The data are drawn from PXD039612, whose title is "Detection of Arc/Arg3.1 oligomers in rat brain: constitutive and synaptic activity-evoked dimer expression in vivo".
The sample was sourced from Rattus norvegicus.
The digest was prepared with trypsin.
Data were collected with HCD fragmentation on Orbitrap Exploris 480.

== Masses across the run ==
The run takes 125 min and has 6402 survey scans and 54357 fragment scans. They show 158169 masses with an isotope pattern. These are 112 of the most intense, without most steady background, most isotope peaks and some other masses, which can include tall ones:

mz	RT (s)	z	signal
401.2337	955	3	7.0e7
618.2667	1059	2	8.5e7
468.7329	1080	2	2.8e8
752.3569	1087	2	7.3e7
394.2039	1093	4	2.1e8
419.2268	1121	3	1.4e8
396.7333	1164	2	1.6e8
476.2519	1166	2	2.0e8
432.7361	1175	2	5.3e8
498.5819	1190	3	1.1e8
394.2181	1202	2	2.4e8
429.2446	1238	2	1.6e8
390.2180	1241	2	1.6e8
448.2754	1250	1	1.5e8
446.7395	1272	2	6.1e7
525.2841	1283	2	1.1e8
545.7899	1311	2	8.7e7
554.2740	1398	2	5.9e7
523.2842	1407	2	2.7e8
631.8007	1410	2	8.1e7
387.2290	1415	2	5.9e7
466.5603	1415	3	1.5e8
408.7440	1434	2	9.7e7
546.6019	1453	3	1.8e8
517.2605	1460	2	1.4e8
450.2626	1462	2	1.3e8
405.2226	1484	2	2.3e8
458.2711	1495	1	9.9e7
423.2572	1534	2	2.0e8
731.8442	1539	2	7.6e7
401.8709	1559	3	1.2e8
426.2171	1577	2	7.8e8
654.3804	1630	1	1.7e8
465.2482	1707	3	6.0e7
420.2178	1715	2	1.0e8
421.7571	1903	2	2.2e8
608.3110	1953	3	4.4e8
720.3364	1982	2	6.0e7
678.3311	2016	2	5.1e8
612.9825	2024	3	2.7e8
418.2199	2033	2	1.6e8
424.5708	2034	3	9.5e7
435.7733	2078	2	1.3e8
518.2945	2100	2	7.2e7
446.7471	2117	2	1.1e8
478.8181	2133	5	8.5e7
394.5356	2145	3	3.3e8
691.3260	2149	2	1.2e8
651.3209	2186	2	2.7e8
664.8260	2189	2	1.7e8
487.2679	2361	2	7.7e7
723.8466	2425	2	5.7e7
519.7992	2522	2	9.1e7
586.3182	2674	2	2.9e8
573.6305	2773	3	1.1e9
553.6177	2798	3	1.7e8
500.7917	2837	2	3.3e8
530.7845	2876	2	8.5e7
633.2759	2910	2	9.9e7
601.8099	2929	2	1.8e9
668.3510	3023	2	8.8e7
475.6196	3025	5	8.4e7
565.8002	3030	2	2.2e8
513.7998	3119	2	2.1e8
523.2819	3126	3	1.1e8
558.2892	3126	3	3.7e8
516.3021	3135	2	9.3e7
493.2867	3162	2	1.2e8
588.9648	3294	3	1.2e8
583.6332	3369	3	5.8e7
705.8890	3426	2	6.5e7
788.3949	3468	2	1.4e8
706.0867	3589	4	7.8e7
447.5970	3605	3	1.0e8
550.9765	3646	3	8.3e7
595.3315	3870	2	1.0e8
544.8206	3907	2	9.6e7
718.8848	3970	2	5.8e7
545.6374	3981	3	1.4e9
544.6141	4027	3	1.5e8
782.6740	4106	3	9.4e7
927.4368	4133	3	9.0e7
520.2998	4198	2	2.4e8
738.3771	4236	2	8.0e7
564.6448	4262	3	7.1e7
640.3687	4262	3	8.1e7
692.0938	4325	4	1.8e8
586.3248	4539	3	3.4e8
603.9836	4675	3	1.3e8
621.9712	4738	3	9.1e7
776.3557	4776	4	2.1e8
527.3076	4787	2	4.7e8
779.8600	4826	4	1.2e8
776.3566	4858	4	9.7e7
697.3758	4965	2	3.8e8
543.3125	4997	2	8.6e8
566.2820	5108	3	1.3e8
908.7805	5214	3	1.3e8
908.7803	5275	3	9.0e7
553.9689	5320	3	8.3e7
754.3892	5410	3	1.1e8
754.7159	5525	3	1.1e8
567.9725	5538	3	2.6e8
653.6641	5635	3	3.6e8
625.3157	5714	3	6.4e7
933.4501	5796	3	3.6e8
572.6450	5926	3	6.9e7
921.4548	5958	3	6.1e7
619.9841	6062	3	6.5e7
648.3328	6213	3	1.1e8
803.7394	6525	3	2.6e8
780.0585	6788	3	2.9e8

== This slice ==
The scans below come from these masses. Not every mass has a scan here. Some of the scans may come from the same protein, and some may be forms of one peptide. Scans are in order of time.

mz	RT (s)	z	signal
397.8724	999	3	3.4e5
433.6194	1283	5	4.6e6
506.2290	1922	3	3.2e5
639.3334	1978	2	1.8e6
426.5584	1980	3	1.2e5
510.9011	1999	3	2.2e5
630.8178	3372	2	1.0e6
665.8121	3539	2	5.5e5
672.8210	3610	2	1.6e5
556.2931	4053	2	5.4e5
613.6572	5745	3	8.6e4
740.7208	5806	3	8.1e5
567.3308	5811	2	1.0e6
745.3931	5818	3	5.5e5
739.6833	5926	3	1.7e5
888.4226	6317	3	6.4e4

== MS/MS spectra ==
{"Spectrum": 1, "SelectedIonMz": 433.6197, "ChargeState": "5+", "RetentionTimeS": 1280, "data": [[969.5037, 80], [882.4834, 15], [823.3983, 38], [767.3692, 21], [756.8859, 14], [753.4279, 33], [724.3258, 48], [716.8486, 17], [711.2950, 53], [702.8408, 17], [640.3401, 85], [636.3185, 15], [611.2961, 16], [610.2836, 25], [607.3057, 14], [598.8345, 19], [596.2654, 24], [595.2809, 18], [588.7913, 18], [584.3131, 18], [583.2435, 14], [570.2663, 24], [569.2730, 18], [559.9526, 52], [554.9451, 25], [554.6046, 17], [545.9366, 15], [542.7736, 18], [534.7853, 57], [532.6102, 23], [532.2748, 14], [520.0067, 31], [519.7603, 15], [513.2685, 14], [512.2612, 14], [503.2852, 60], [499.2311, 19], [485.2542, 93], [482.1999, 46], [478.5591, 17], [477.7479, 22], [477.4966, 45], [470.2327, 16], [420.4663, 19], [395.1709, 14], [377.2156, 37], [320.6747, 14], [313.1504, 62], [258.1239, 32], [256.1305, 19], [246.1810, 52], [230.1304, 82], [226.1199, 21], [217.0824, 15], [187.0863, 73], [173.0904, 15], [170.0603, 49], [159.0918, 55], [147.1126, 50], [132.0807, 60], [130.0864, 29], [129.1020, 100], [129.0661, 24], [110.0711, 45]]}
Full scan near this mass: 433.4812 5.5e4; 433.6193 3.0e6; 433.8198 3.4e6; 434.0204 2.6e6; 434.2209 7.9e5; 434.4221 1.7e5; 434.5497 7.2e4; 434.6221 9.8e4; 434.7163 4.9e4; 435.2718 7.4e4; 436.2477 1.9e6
What it could be: not identified

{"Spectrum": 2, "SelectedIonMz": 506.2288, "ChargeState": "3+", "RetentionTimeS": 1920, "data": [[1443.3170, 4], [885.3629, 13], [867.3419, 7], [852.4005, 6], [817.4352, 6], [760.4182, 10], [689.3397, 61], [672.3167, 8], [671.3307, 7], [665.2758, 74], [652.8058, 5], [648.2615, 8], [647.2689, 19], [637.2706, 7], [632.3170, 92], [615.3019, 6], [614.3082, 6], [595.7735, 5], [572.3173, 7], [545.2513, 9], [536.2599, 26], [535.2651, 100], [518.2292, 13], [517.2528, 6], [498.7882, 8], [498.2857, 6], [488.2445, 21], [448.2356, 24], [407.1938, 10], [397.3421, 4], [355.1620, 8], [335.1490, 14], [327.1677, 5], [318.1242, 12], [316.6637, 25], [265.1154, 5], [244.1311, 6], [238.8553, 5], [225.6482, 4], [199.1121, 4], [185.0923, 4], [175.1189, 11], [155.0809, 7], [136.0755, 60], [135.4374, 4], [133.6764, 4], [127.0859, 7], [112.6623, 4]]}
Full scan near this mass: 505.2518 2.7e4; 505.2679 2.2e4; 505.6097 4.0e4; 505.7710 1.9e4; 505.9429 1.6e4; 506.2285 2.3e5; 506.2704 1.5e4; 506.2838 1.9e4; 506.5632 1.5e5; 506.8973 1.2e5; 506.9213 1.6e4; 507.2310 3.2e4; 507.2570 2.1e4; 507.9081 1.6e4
What it could be:
1) KDYEEYGPSIC[+57.0215]R [0.99]
Source protein: Actin related protein 3B (Actr3b, A0ABK0M016)
Annotation:
  127.0859 GP-CO internal
  136.0755 immonium Y
  155.0809 GP internal
  175.1189 y1
  185.0923 PS internal
  244.1311 b2
  316.6637 y5^2+
  318.1242 y2-NH3
  335.1490 y2
  407.1938 b3
  448.2356 y3
  517.2528 y4-H2O
  518.2292 b4-H2O
  535.2651 y4
  614.3082 y5-H2O
  632.3170 y5
  637.2706 y10^2+
  647.2689 b5-H2O
  665.2758 b5
  671.3307 y6-H2O
  672.3167 y6-NH3
  689.3397 y6
  852.4005 y7
  867.3419 b7-H2O
  885.3629 b7

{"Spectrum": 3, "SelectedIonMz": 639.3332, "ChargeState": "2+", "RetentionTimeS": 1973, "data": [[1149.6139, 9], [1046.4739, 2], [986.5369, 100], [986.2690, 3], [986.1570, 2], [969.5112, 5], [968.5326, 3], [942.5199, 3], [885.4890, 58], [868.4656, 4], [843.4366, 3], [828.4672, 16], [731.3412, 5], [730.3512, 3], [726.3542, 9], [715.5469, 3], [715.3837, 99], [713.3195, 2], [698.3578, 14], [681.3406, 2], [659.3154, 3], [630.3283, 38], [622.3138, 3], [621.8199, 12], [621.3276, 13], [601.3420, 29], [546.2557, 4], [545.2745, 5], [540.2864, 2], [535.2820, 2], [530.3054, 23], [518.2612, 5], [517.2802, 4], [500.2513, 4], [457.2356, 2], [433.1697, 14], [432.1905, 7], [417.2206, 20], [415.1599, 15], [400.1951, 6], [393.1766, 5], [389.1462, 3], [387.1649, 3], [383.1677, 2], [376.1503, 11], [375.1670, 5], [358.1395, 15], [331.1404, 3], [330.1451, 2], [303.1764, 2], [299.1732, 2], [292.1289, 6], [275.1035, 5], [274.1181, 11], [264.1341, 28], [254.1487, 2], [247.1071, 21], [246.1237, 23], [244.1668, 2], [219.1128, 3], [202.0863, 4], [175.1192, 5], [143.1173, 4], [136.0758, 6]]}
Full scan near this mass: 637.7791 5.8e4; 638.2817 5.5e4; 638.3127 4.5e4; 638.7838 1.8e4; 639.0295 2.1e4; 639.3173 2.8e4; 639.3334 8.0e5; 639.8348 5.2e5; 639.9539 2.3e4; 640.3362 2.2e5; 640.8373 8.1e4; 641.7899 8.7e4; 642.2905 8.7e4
What it could be:
1) QYTGINAINQR [0.99]
Source protein: Actin related protein 3B (Actr3b, A0ABK0M016)
Annotation:
  136.0758 immonium Y
  175.1192 y1
  264.1341 a2
  274.1181 b2-H2O
  275.1035 b2-NH3
  292.1289 b2
  299.1732 INA internal
  303.1764 y2
  375.1670 b3-H2O
  376.1503 b3-NH3
  393.1766 b3
  400.1951 y3-NH3
  417.2206 y3
  432.1905 b4-H2O
  433.1697 b4-NH3
  530.3054 y4
  545.2745 b5-H2O
  546.2557 b5-NH3
  601.3420 y5
  630.3283 precursor-H2O^2+
  659.3154 b6-H2O
  698.3578 y6-NH3
  715.3837 y6
  730.3512 b7-H2O
  731.3412 b7-NH3
  828.4672 y7
  843.4366 b8-H2O
  868.4656 y8-NH3
  885.4890 y8
  968.5326 y9-H2O
  969.5112 y9-NH3
  986.5369 y9

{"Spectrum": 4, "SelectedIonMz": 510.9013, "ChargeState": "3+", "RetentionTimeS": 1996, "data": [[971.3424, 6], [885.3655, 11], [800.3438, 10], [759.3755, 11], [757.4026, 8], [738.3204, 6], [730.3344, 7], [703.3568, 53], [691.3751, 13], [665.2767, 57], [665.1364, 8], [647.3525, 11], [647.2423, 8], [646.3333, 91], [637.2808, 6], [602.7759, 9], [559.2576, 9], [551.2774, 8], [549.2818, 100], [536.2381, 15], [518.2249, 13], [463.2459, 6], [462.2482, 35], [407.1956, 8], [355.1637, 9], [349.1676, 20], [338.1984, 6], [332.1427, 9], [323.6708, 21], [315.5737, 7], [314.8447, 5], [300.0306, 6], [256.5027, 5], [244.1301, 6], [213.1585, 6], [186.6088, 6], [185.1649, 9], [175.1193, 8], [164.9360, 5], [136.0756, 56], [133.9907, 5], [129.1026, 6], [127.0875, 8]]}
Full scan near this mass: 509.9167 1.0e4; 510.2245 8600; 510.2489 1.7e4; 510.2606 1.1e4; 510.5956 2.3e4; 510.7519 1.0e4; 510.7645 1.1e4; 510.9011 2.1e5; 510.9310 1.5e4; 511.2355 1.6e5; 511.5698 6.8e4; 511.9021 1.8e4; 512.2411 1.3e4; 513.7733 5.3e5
Compared with scan 2, this peptide measures about 14.02 Da heavier. The peaks in common include scan 2's b2, b3, b5, b7 and y1. Moved by the same mass, divided by the ion's charge: scan 2's y2 to 349.1676, y3 to 462.2482, y4 to 549.2818, y5 to 646.3333, y5^2+ to 323.6708.
What it could be:
1) KDYEEYGPSIC[+71.0371]R [0.90]
Source protein: Actin related protein 3B (Actr3b, A0ABK0M016)
Annotation:
  136.0756 immonium Y
  175.1193 y1
  244.1301 b2
  323.6708 y5^2+
  332.1427 y2-NH3
  349.1676 y2
  407.1956 b3
  462.2482 y3
  518.2249 b4-H2O
  536.2381 b4
  549.2818 y4
  637.2808 a5
  646.3333 y5
  665.2767 b5
  703.3568 y6
  885.3655 b7

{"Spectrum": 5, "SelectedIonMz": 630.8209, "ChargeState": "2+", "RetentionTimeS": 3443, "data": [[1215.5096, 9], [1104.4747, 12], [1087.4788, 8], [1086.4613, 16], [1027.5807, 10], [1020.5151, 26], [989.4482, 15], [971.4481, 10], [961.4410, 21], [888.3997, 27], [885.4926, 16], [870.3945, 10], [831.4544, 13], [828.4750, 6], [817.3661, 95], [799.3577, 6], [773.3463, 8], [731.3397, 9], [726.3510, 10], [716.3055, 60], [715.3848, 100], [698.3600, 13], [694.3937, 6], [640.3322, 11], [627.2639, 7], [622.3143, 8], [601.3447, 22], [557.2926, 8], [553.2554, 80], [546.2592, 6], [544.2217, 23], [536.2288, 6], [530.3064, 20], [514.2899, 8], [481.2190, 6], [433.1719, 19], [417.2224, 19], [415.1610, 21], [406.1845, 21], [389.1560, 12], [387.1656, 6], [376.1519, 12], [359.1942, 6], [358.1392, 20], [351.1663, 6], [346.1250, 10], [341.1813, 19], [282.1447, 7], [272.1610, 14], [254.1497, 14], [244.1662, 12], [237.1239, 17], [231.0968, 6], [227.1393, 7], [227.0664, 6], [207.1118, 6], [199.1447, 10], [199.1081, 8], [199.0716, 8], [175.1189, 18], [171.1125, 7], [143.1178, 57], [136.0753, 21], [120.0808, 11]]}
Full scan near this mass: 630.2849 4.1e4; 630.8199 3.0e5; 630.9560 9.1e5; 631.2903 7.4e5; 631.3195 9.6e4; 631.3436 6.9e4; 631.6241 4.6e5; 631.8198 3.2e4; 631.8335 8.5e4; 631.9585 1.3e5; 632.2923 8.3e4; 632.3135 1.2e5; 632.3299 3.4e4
Against scan 3, the neutral mass is about 17.02 Da lighter. The peaks in common include scan 3's y1, y3, y4, y5, y6, y7 and y8. Shifted by that mass: that scan's b3 to 376.1519.
What it could be:
1) [-17.0265]-QYTGINAINQR [0.99]
Source protein: Actin related protein 3B (Actr3b, A0ABK0M016)
Annotation:
  136.0753 immonium Y
  175.1189 y1
  254.1497 TGI-H2O internal
  272.1610 TGI internal
  358.1392 b3-H2O
  376.1519 b3
  415.1610 b4-H2O
  417.2224 y3
  433.1719 b4
  530.3064 y4
  546.2592 b5
  601.3447 y5
  622.3143 precursor-NH3^2+
  698.3600 y6-NH3
  715.3848 y6
  731.3397 b7
  828.4750 y7
  885.4926 y8

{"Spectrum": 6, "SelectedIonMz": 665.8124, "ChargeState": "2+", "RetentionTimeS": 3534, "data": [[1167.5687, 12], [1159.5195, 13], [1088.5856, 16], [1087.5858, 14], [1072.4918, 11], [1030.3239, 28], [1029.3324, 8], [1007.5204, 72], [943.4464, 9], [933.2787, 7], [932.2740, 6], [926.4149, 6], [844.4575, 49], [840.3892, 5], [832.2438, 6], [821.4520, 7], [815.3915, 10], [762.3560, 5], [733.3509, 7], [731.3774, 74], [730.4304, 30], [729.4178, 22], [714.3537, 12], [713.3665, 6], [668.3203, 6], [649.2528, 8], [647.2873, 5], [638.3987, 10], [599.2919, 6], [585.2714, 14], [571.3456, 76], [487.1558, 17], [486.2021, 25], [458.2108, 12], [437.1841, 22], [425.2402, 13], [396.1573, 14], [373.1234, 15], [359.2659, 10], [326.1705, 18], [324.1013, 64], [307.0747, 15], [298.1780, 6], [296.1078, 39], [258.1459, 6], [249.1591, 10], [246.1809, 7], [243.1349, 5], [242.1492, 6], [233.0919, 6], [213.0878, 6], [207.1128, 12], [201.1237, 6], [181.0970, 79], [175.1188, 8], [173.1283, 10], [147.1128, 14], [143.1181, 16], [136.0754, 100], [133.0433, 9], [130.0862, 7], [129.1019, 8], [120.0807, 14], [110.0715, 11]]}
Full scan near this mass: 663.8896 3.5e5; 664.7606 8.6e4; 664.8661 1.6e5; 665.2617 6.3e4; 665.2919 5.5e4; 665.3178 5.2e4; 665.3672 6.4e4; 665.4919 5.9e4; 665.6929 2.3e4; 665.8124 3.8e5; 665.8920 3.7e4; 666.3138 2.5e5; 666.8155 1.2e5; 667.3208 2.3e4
What it could be:
1) YC[+57.0215]YIC[+57.0215]PDIVK [0.99]
Source protein: Actin related protein 3B (Actr3b, A0ABK0M016)
Annotation:
  129.1019 y1-H2O
  130.0862 y1-NH3
  133.0433 immonium C(cam)
  136.0754 immonium Y
  147.1128 y1
  213.0878 PD internal
  246.1809 y2
  296.1078 a2
  324.1013 b2
  326.1705 PDI internal
  359.2659 y3
  425.2402 PDIV internal
  437.1841 C[+57.0215]YI internal
  486.2021 IC[+57.0215]PD internal
  571.3456 y5
  713.3665 y6-H2O
  714.3537 y6-NH3
  731.3774 y6
  844.4575 y7
  1007.5204 y8

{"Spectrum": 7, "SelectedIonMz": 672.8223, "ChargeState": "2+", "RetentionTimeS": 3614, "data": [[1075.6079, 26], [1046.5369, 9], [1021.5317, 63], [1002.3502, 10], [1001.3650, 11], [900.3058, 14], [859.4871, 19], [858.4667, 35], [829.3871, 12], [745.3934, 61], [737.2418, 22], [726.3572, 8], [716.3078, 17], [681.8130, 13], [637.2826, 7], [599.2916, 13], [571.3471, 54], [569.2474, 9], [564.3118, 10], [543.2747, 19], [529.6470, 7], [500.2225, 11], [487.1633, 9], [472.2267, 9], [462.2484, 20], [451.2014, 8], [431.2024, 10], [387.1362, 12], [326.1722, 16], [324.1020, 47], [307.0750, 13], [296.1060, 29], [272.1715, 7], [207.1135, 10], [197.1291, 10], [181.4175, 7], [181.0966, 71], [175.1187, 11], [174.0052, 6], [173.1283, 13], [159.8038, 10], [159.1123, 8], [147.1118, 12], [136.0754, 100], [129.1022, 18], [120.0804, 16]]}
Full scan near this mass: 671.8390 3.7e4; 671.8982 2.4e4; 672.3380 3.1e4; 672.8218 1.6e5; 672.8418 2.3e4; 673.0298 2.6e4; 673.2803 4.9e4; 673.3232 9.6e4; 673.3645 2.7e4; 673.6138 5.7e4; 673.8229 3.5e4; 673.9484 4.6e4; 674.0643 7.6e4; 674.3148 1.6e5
Against scan 6, this peptide measures about 14.02 Da heavier. Recurring here: that scan's b2, y1 and y5. Shifted by that mass: scan 6's y6 to 745.3934, y7 to 858.4667, y8 to 1021.5317.
What it could be:
1) YC[+57.0215]YIC[+71.0371]PDIVK [0.90]
Source protein: Actin related protein 3B (Actr3b, A0ABK0M016)
Annotation:
  129.1022 y1-H2O
  136.0754 immonium Y
  147.1118 y1
  296.1060 a2
  324.1020 b2
  326.1722 PDI internal
  451.2014 YIC[+71.0371] internal
  487.1633 b3
  571.3471 y5
  745.3934 y6
  858.4667 y7
  1021.5317 y8

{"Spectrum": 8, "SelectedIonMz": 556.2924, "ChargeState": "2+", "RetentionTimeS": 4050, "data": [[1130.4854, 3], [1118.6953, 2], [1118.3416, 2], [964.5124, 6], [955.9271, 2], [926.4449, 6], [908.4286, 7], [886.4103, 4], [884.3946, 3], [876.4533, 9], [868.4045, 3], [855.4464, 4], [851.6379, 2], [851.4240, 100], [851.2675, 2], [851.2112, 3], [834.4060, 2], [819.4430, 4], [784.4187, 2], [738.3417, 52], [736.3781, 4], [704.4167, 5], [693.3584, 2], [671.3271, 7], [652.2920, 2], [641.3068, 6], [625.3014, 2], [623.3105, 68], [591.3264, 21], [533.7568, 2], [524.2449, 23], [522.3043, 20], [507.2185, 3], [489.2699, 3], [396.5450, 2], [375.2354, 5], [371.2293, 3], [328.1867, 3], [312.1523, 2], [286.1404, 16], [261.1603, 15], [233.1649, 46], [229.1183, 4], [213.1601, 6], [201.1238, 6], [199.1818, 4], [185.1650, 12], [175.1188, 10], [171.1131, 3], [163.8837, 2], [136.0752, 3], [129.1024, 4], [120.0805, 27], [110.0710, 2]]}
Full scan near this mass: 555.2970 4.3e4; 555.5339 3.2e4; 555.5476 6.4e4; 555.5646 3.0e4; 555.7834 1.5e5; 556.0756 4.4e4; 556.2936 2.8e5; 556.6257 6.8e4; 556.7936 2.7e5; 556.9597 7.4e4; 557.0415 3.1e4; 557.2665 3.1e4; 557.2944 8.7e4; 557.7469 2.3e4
What it could be:
1) FIIDVGYER [0.99]
Source protein: Actin related protein 3B (Actr3b, A0ABK0M016)
Annotation:
  120.0805 immonium F
  136.0752 immonium Y
  175.1188 y1
  201.1238 ID-CO internal
  229.1183 ID internal
  233.1649 a2
  261.1603 b2
  328.1867 IDV internal
  489.2699 b4
  507.2185 y4-NH3
  524.2449 y4
  623.3105 y5
  738.3417 y6
  834.4060 y7-NH3
  851.4240 y7
  964.5124 y8

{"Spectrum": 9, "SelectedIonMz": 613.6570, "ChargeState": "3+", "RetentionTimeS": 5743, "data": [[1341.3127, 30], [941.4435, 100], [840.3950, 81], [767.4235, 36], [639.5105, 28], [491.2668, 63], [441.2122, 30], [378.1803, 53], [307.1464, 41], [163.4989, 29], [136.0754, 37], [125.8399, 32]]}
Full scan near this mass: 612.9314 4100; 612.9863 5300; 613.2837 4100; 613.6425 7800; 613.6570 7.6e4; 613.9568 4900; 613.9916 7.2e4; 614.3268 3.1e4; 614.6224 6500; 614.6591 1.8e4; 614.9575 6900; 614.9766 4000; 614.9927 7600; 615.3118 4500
What it could be:
1) IGLSVSEVITGYEIAC[+57.0215]K [0.90]
Source protein: T-complex protein 1 subunit theta (Cct8, D4ACB8)
Annotation:
  136.0754 immonium Y
  307.1464 y2
  378.1803 y3
  491.2668 y4
  840.3950 y7
  941.4435 y8

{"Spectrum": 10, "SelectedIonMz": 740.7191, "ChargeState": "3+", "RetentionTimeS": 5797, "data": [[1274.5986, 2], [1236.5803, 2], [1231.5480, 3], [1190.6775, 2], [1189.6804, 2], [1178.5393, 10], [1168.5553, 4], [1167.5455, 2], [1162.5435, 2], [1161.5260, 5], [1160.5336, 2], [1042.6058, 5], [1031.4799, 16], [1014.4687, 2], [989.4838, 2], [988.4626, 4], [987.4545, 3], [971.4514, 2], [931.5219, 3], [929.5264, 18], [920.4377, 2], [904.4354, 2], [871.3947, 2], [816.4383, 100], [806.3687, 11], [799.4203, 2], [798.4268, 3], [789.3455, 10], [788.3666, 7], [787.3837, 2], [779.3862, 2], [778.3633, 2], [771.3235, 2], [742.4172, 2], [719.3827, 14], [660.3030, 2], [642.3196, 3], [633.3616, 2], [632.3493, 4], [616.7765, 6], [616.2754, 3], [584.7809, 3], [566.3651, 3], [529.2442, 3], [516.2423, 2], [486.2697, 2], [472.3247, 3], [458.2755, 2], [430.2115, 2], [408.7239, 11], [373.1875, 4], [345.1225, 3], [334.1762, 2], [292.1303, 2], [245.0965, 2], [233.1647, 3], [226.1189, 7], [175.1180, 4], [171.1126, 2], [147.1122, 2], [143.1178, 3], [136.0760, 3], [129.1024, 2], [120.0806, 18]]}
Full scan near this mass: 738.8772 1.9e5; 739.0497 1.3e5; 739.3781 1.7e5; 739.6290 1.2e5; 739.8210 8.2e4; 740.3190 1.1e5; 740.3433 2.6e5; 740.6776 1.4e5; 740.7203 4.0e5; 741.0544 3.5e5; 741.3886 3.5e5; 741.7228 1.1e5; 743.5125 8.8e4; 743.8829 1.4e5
What it could be:
1) LGYAGNTEPQFIIPSC[+57.0215]IAIR [0.99]
Source protein: Actin related protein 3B (Actr3b, A0ABK0M016)
Annotation:
  120.0806 immonium F
  136.0760 immonium Y
  143.1178 a2
  171.1126 b2
  175.1180 y1
  226.1189 PQ internal
  292.1303 GYA internal
  334.1762 b3
  345.1225 PSC[+57.0215] internal
  373.1875 PQF internal
  408.7239 y7^2+
  472.3247 y4
  486.2697 PQFI internal
  529.2442 PSC[+57.0215]IA internal
  632.3493 y5
  660.3030 b7-NH3
  719.3827 y6
  789.3455 b8-NH3
  798.4268 y7-H2O
  799.4203 y7-NH3
  806.3687 b8
  816.4383 y7
  929.5264 y8
  1031.4799 b10
  1042.6058 y9
  1160.5336 b11-H2O
  1161.5260 b11-NH3
  1178.5393 b11
  1189.6804 y10
  1190.6775 y10 M+1
  1274.5986 b12-NH3

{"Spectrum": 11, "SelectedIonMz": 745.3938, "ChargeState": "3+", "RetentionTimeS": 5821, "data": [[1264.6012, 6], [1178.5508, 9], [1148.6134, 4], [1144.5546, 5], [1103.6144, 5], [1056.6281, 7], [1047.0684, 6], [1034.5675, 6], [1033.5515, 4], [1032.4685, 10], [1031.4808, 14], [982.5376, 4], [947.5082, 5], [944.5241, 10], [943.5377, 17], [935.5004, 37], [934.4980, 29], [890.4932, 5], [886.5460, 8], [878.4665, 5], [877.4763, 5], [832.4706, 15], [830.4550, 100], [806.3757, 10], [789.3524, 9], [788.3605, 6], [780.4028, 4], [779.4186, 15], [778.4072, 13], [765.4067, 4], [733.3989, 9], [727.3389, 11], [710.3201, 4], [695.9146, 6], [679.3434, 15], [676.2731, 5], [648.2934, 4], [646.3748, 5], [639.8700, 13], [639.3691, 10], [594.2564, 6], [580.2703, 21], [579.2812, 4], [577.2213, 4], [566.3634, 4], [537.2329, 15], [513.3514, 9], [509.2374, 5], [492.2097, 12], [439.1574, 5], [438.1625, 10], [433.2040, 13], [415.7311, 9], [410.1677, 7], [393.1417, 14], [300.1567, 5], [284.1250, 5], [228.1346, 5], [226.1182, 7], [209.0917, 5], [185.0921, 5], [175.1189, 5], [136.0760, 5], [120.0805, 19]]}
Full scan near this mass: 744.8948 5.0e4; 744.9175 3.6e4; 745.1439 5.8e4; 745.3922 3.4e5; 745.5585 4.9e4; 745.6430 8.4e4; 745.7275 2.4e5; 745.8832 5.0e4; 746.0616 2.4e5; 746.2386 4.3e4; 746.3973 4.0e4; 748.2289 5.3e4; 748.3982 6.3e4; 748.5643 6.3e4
What it could be:
1) LGYAGNTEPQFIIPSC[+71.0371]IAIR [0.35]
2) none of these [0.65]
Source protein: Actin related protein 3B (Actr3b, A0ABK0M016), if the peptide is right
Annotation:
  120.0805 immonium F
  136.0760 immonium Y
  175.1189 y1
  415.7311 y7^2+
  646.3748 y5
  733.3989 y6
  779.4186 y13^2+
  788.3605 b8-H2O
  789.3524 b8-NH3
  806.3757 b8
  830.4550 y7
  878.4665 y15-NH3^2+
  943.5377 y8
  1031.4808 b10
  1056.6281 y9
  1178.5508 b11

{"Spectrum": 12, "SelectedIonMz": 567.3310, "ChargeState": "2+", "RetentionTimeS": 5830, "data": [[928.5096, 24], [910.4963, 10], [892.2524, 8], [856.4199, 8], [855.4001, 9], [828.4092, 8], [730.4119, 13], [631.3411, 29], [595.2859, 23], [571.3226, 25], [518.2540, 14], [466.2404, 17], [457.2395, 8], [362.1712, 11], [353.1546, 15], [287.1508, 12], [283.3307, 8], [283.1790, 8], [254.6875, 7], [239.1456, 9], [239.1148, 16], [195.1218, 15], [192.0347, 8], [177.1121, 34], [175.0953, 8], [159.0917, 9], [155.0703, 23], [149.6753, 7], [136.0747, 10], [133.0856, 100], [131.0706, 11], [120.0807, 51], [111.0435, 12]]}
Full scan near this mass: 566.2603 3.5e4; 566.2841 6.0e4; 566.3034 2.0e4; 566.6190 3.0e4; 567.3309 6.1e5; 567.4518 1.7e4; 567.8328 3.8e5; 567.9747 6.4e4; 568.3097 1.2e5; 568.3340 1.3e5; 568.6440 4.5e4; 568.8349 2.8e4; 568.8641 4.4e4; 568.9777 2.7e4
What it could be: not identified

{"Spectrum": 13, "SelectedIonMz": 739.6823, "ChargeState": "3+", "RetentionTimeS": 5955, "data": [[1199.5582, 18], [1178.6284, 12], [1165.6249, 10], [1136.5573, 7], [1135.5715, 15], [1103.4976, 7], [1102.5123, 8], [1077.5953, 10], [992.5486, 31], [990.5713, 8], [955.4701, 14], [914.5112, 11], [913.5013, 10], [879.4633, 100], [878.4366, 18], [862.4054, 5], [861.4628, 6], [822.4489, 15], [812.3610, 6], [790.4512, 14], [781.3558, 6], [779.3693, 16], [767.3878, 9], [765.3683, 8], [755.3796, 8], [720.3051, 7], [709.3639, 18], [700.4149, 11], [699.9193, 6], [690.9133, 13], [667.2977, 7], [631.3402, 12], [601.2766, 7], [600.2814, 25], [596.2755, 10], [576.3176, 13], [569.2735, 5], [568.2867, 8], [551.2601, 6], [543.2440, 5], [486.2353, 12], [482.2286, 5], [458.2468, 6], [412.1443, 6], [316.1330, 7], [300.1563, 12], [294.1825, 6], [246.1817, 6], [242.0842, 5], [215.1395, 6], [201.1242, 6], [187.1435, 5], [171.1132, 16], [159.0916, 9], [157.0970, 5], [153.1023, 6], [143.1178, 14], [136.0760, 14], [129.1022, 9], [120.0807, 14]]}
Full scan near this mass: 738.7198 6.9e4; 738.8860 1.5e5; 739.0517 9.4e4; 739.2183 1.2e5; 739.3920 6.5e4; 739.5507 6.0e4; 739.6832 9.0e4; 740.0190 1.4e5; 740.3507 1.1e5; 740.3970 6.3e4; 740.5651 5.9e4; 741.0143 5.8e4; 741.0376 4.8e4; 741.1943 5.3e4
What it could be: no reliable match

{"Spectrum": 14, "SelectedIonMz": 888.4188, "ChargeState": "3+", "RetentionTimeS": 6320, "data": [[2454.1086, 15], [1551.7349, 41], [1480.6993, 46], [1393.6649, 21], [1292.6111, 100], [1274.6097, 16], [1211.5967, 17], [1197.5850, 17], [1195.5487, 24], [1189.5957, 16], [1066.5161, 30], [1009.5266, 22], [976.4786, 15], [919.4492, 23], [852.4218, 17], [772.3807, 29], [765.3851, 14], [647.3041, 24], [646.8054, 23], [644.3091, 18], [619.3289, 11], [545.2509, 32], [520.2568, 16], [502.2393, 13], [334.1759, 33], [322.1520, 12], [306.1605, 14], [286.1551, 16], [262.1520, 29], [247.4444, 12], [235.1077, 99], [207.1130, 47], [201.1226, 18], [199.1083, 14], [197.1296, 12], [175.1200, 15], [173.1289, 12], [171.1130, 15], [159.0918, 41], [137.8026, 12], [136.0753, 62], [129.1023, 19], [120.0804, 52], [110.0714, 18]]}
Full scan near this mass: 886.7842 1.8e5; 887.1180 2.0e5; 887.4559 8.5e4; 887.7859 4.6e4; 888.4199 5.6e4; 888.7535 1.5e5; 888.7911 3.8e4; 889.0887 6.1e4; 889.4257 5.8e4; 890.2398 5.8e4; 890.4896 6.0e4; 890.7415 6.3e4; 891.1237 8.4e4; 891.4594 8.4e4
What it could be:
1) YAVWFGGSMLASTPEFFQVC[+57.0215]HTK [0.99]
Source protein: Actin related protein 3B (Actr3b, A0ABK0M016)
Annotation:
  110.0714 immonium H
  120.0804 immonium F
  129.1023 y1-H2O
  136.0753 immonium Y
  159.0918 immonium W
  171.1130 AV internal
  199.1083 TP internal
  207.1130 a2
  235.1077 b2
  286.1551 VW internal
  334.1759 b3
  502.2393 b4-H2O
  520.2568 b4
  545.2509 y4
  644.3091 y5
  646.8054 y10^2+
  647.3041 y10^2+ M+1
  772.3807 y6
  919.4492 y7
  1066.5161 y8
  1195.5487 y9
  1274.6097 y10-H2O
  1292.6111 y10
  1393.6649 y11
  1480.6993 y12
  1551.7349 y13

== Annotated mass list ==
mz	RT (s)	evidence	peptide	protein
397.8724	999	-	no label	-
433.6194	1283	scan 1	no label	-
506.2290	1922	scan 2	KDYEEYGPSIC[+57.0215]R	Actr3b
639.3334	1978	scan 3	QYTGINAINQR	Actr3b
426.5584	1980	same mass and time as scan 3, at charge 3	QYTGINAINQR	Actr3b
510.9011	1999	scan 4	KDYEEYGPSIC[+71.0371]R	Actr3b
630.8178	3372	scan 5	[-17.0265]-QYTGINAINQR	Actr3b
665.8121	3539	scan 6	YC[+57.0215]YIC[+57.0215]PDIVK	Actr3b
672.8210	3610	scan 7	YC[+57.0215]YIC[+71.0371]PDIVK	Actr3b
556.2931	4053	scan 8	FIIDVGYER	Actr3b
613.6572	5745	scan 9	IGLSVSEVITGYEIAC[+57.0215]K	Cct8
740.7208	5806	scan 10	LGYAGNTEPQFIIPSC[+57.0215]IAIR	Actr3b
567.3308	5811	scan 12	no label	-
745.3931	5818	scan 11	LGYAGNTEPQFIIPSC[+71.0371]IAIR (only a guess)	Actr3b, if the peptide is right
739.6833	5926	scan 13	no label	-
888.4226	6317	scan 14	YAVWFGGSMLASTPEFFQVC[+57.0215]HTK	Actr3b

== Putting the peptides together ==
- Scans 2, 3, 4, 5, 6, 7, 8, 10 and 14: 6 peptides of Actin related protein 3B (Actr3b, A0ABK0M016). These scans cover residues 47-66, 259-268, 283-293, 295-303 and 403-437 of its 446 residues. Scan 11 may belong here too.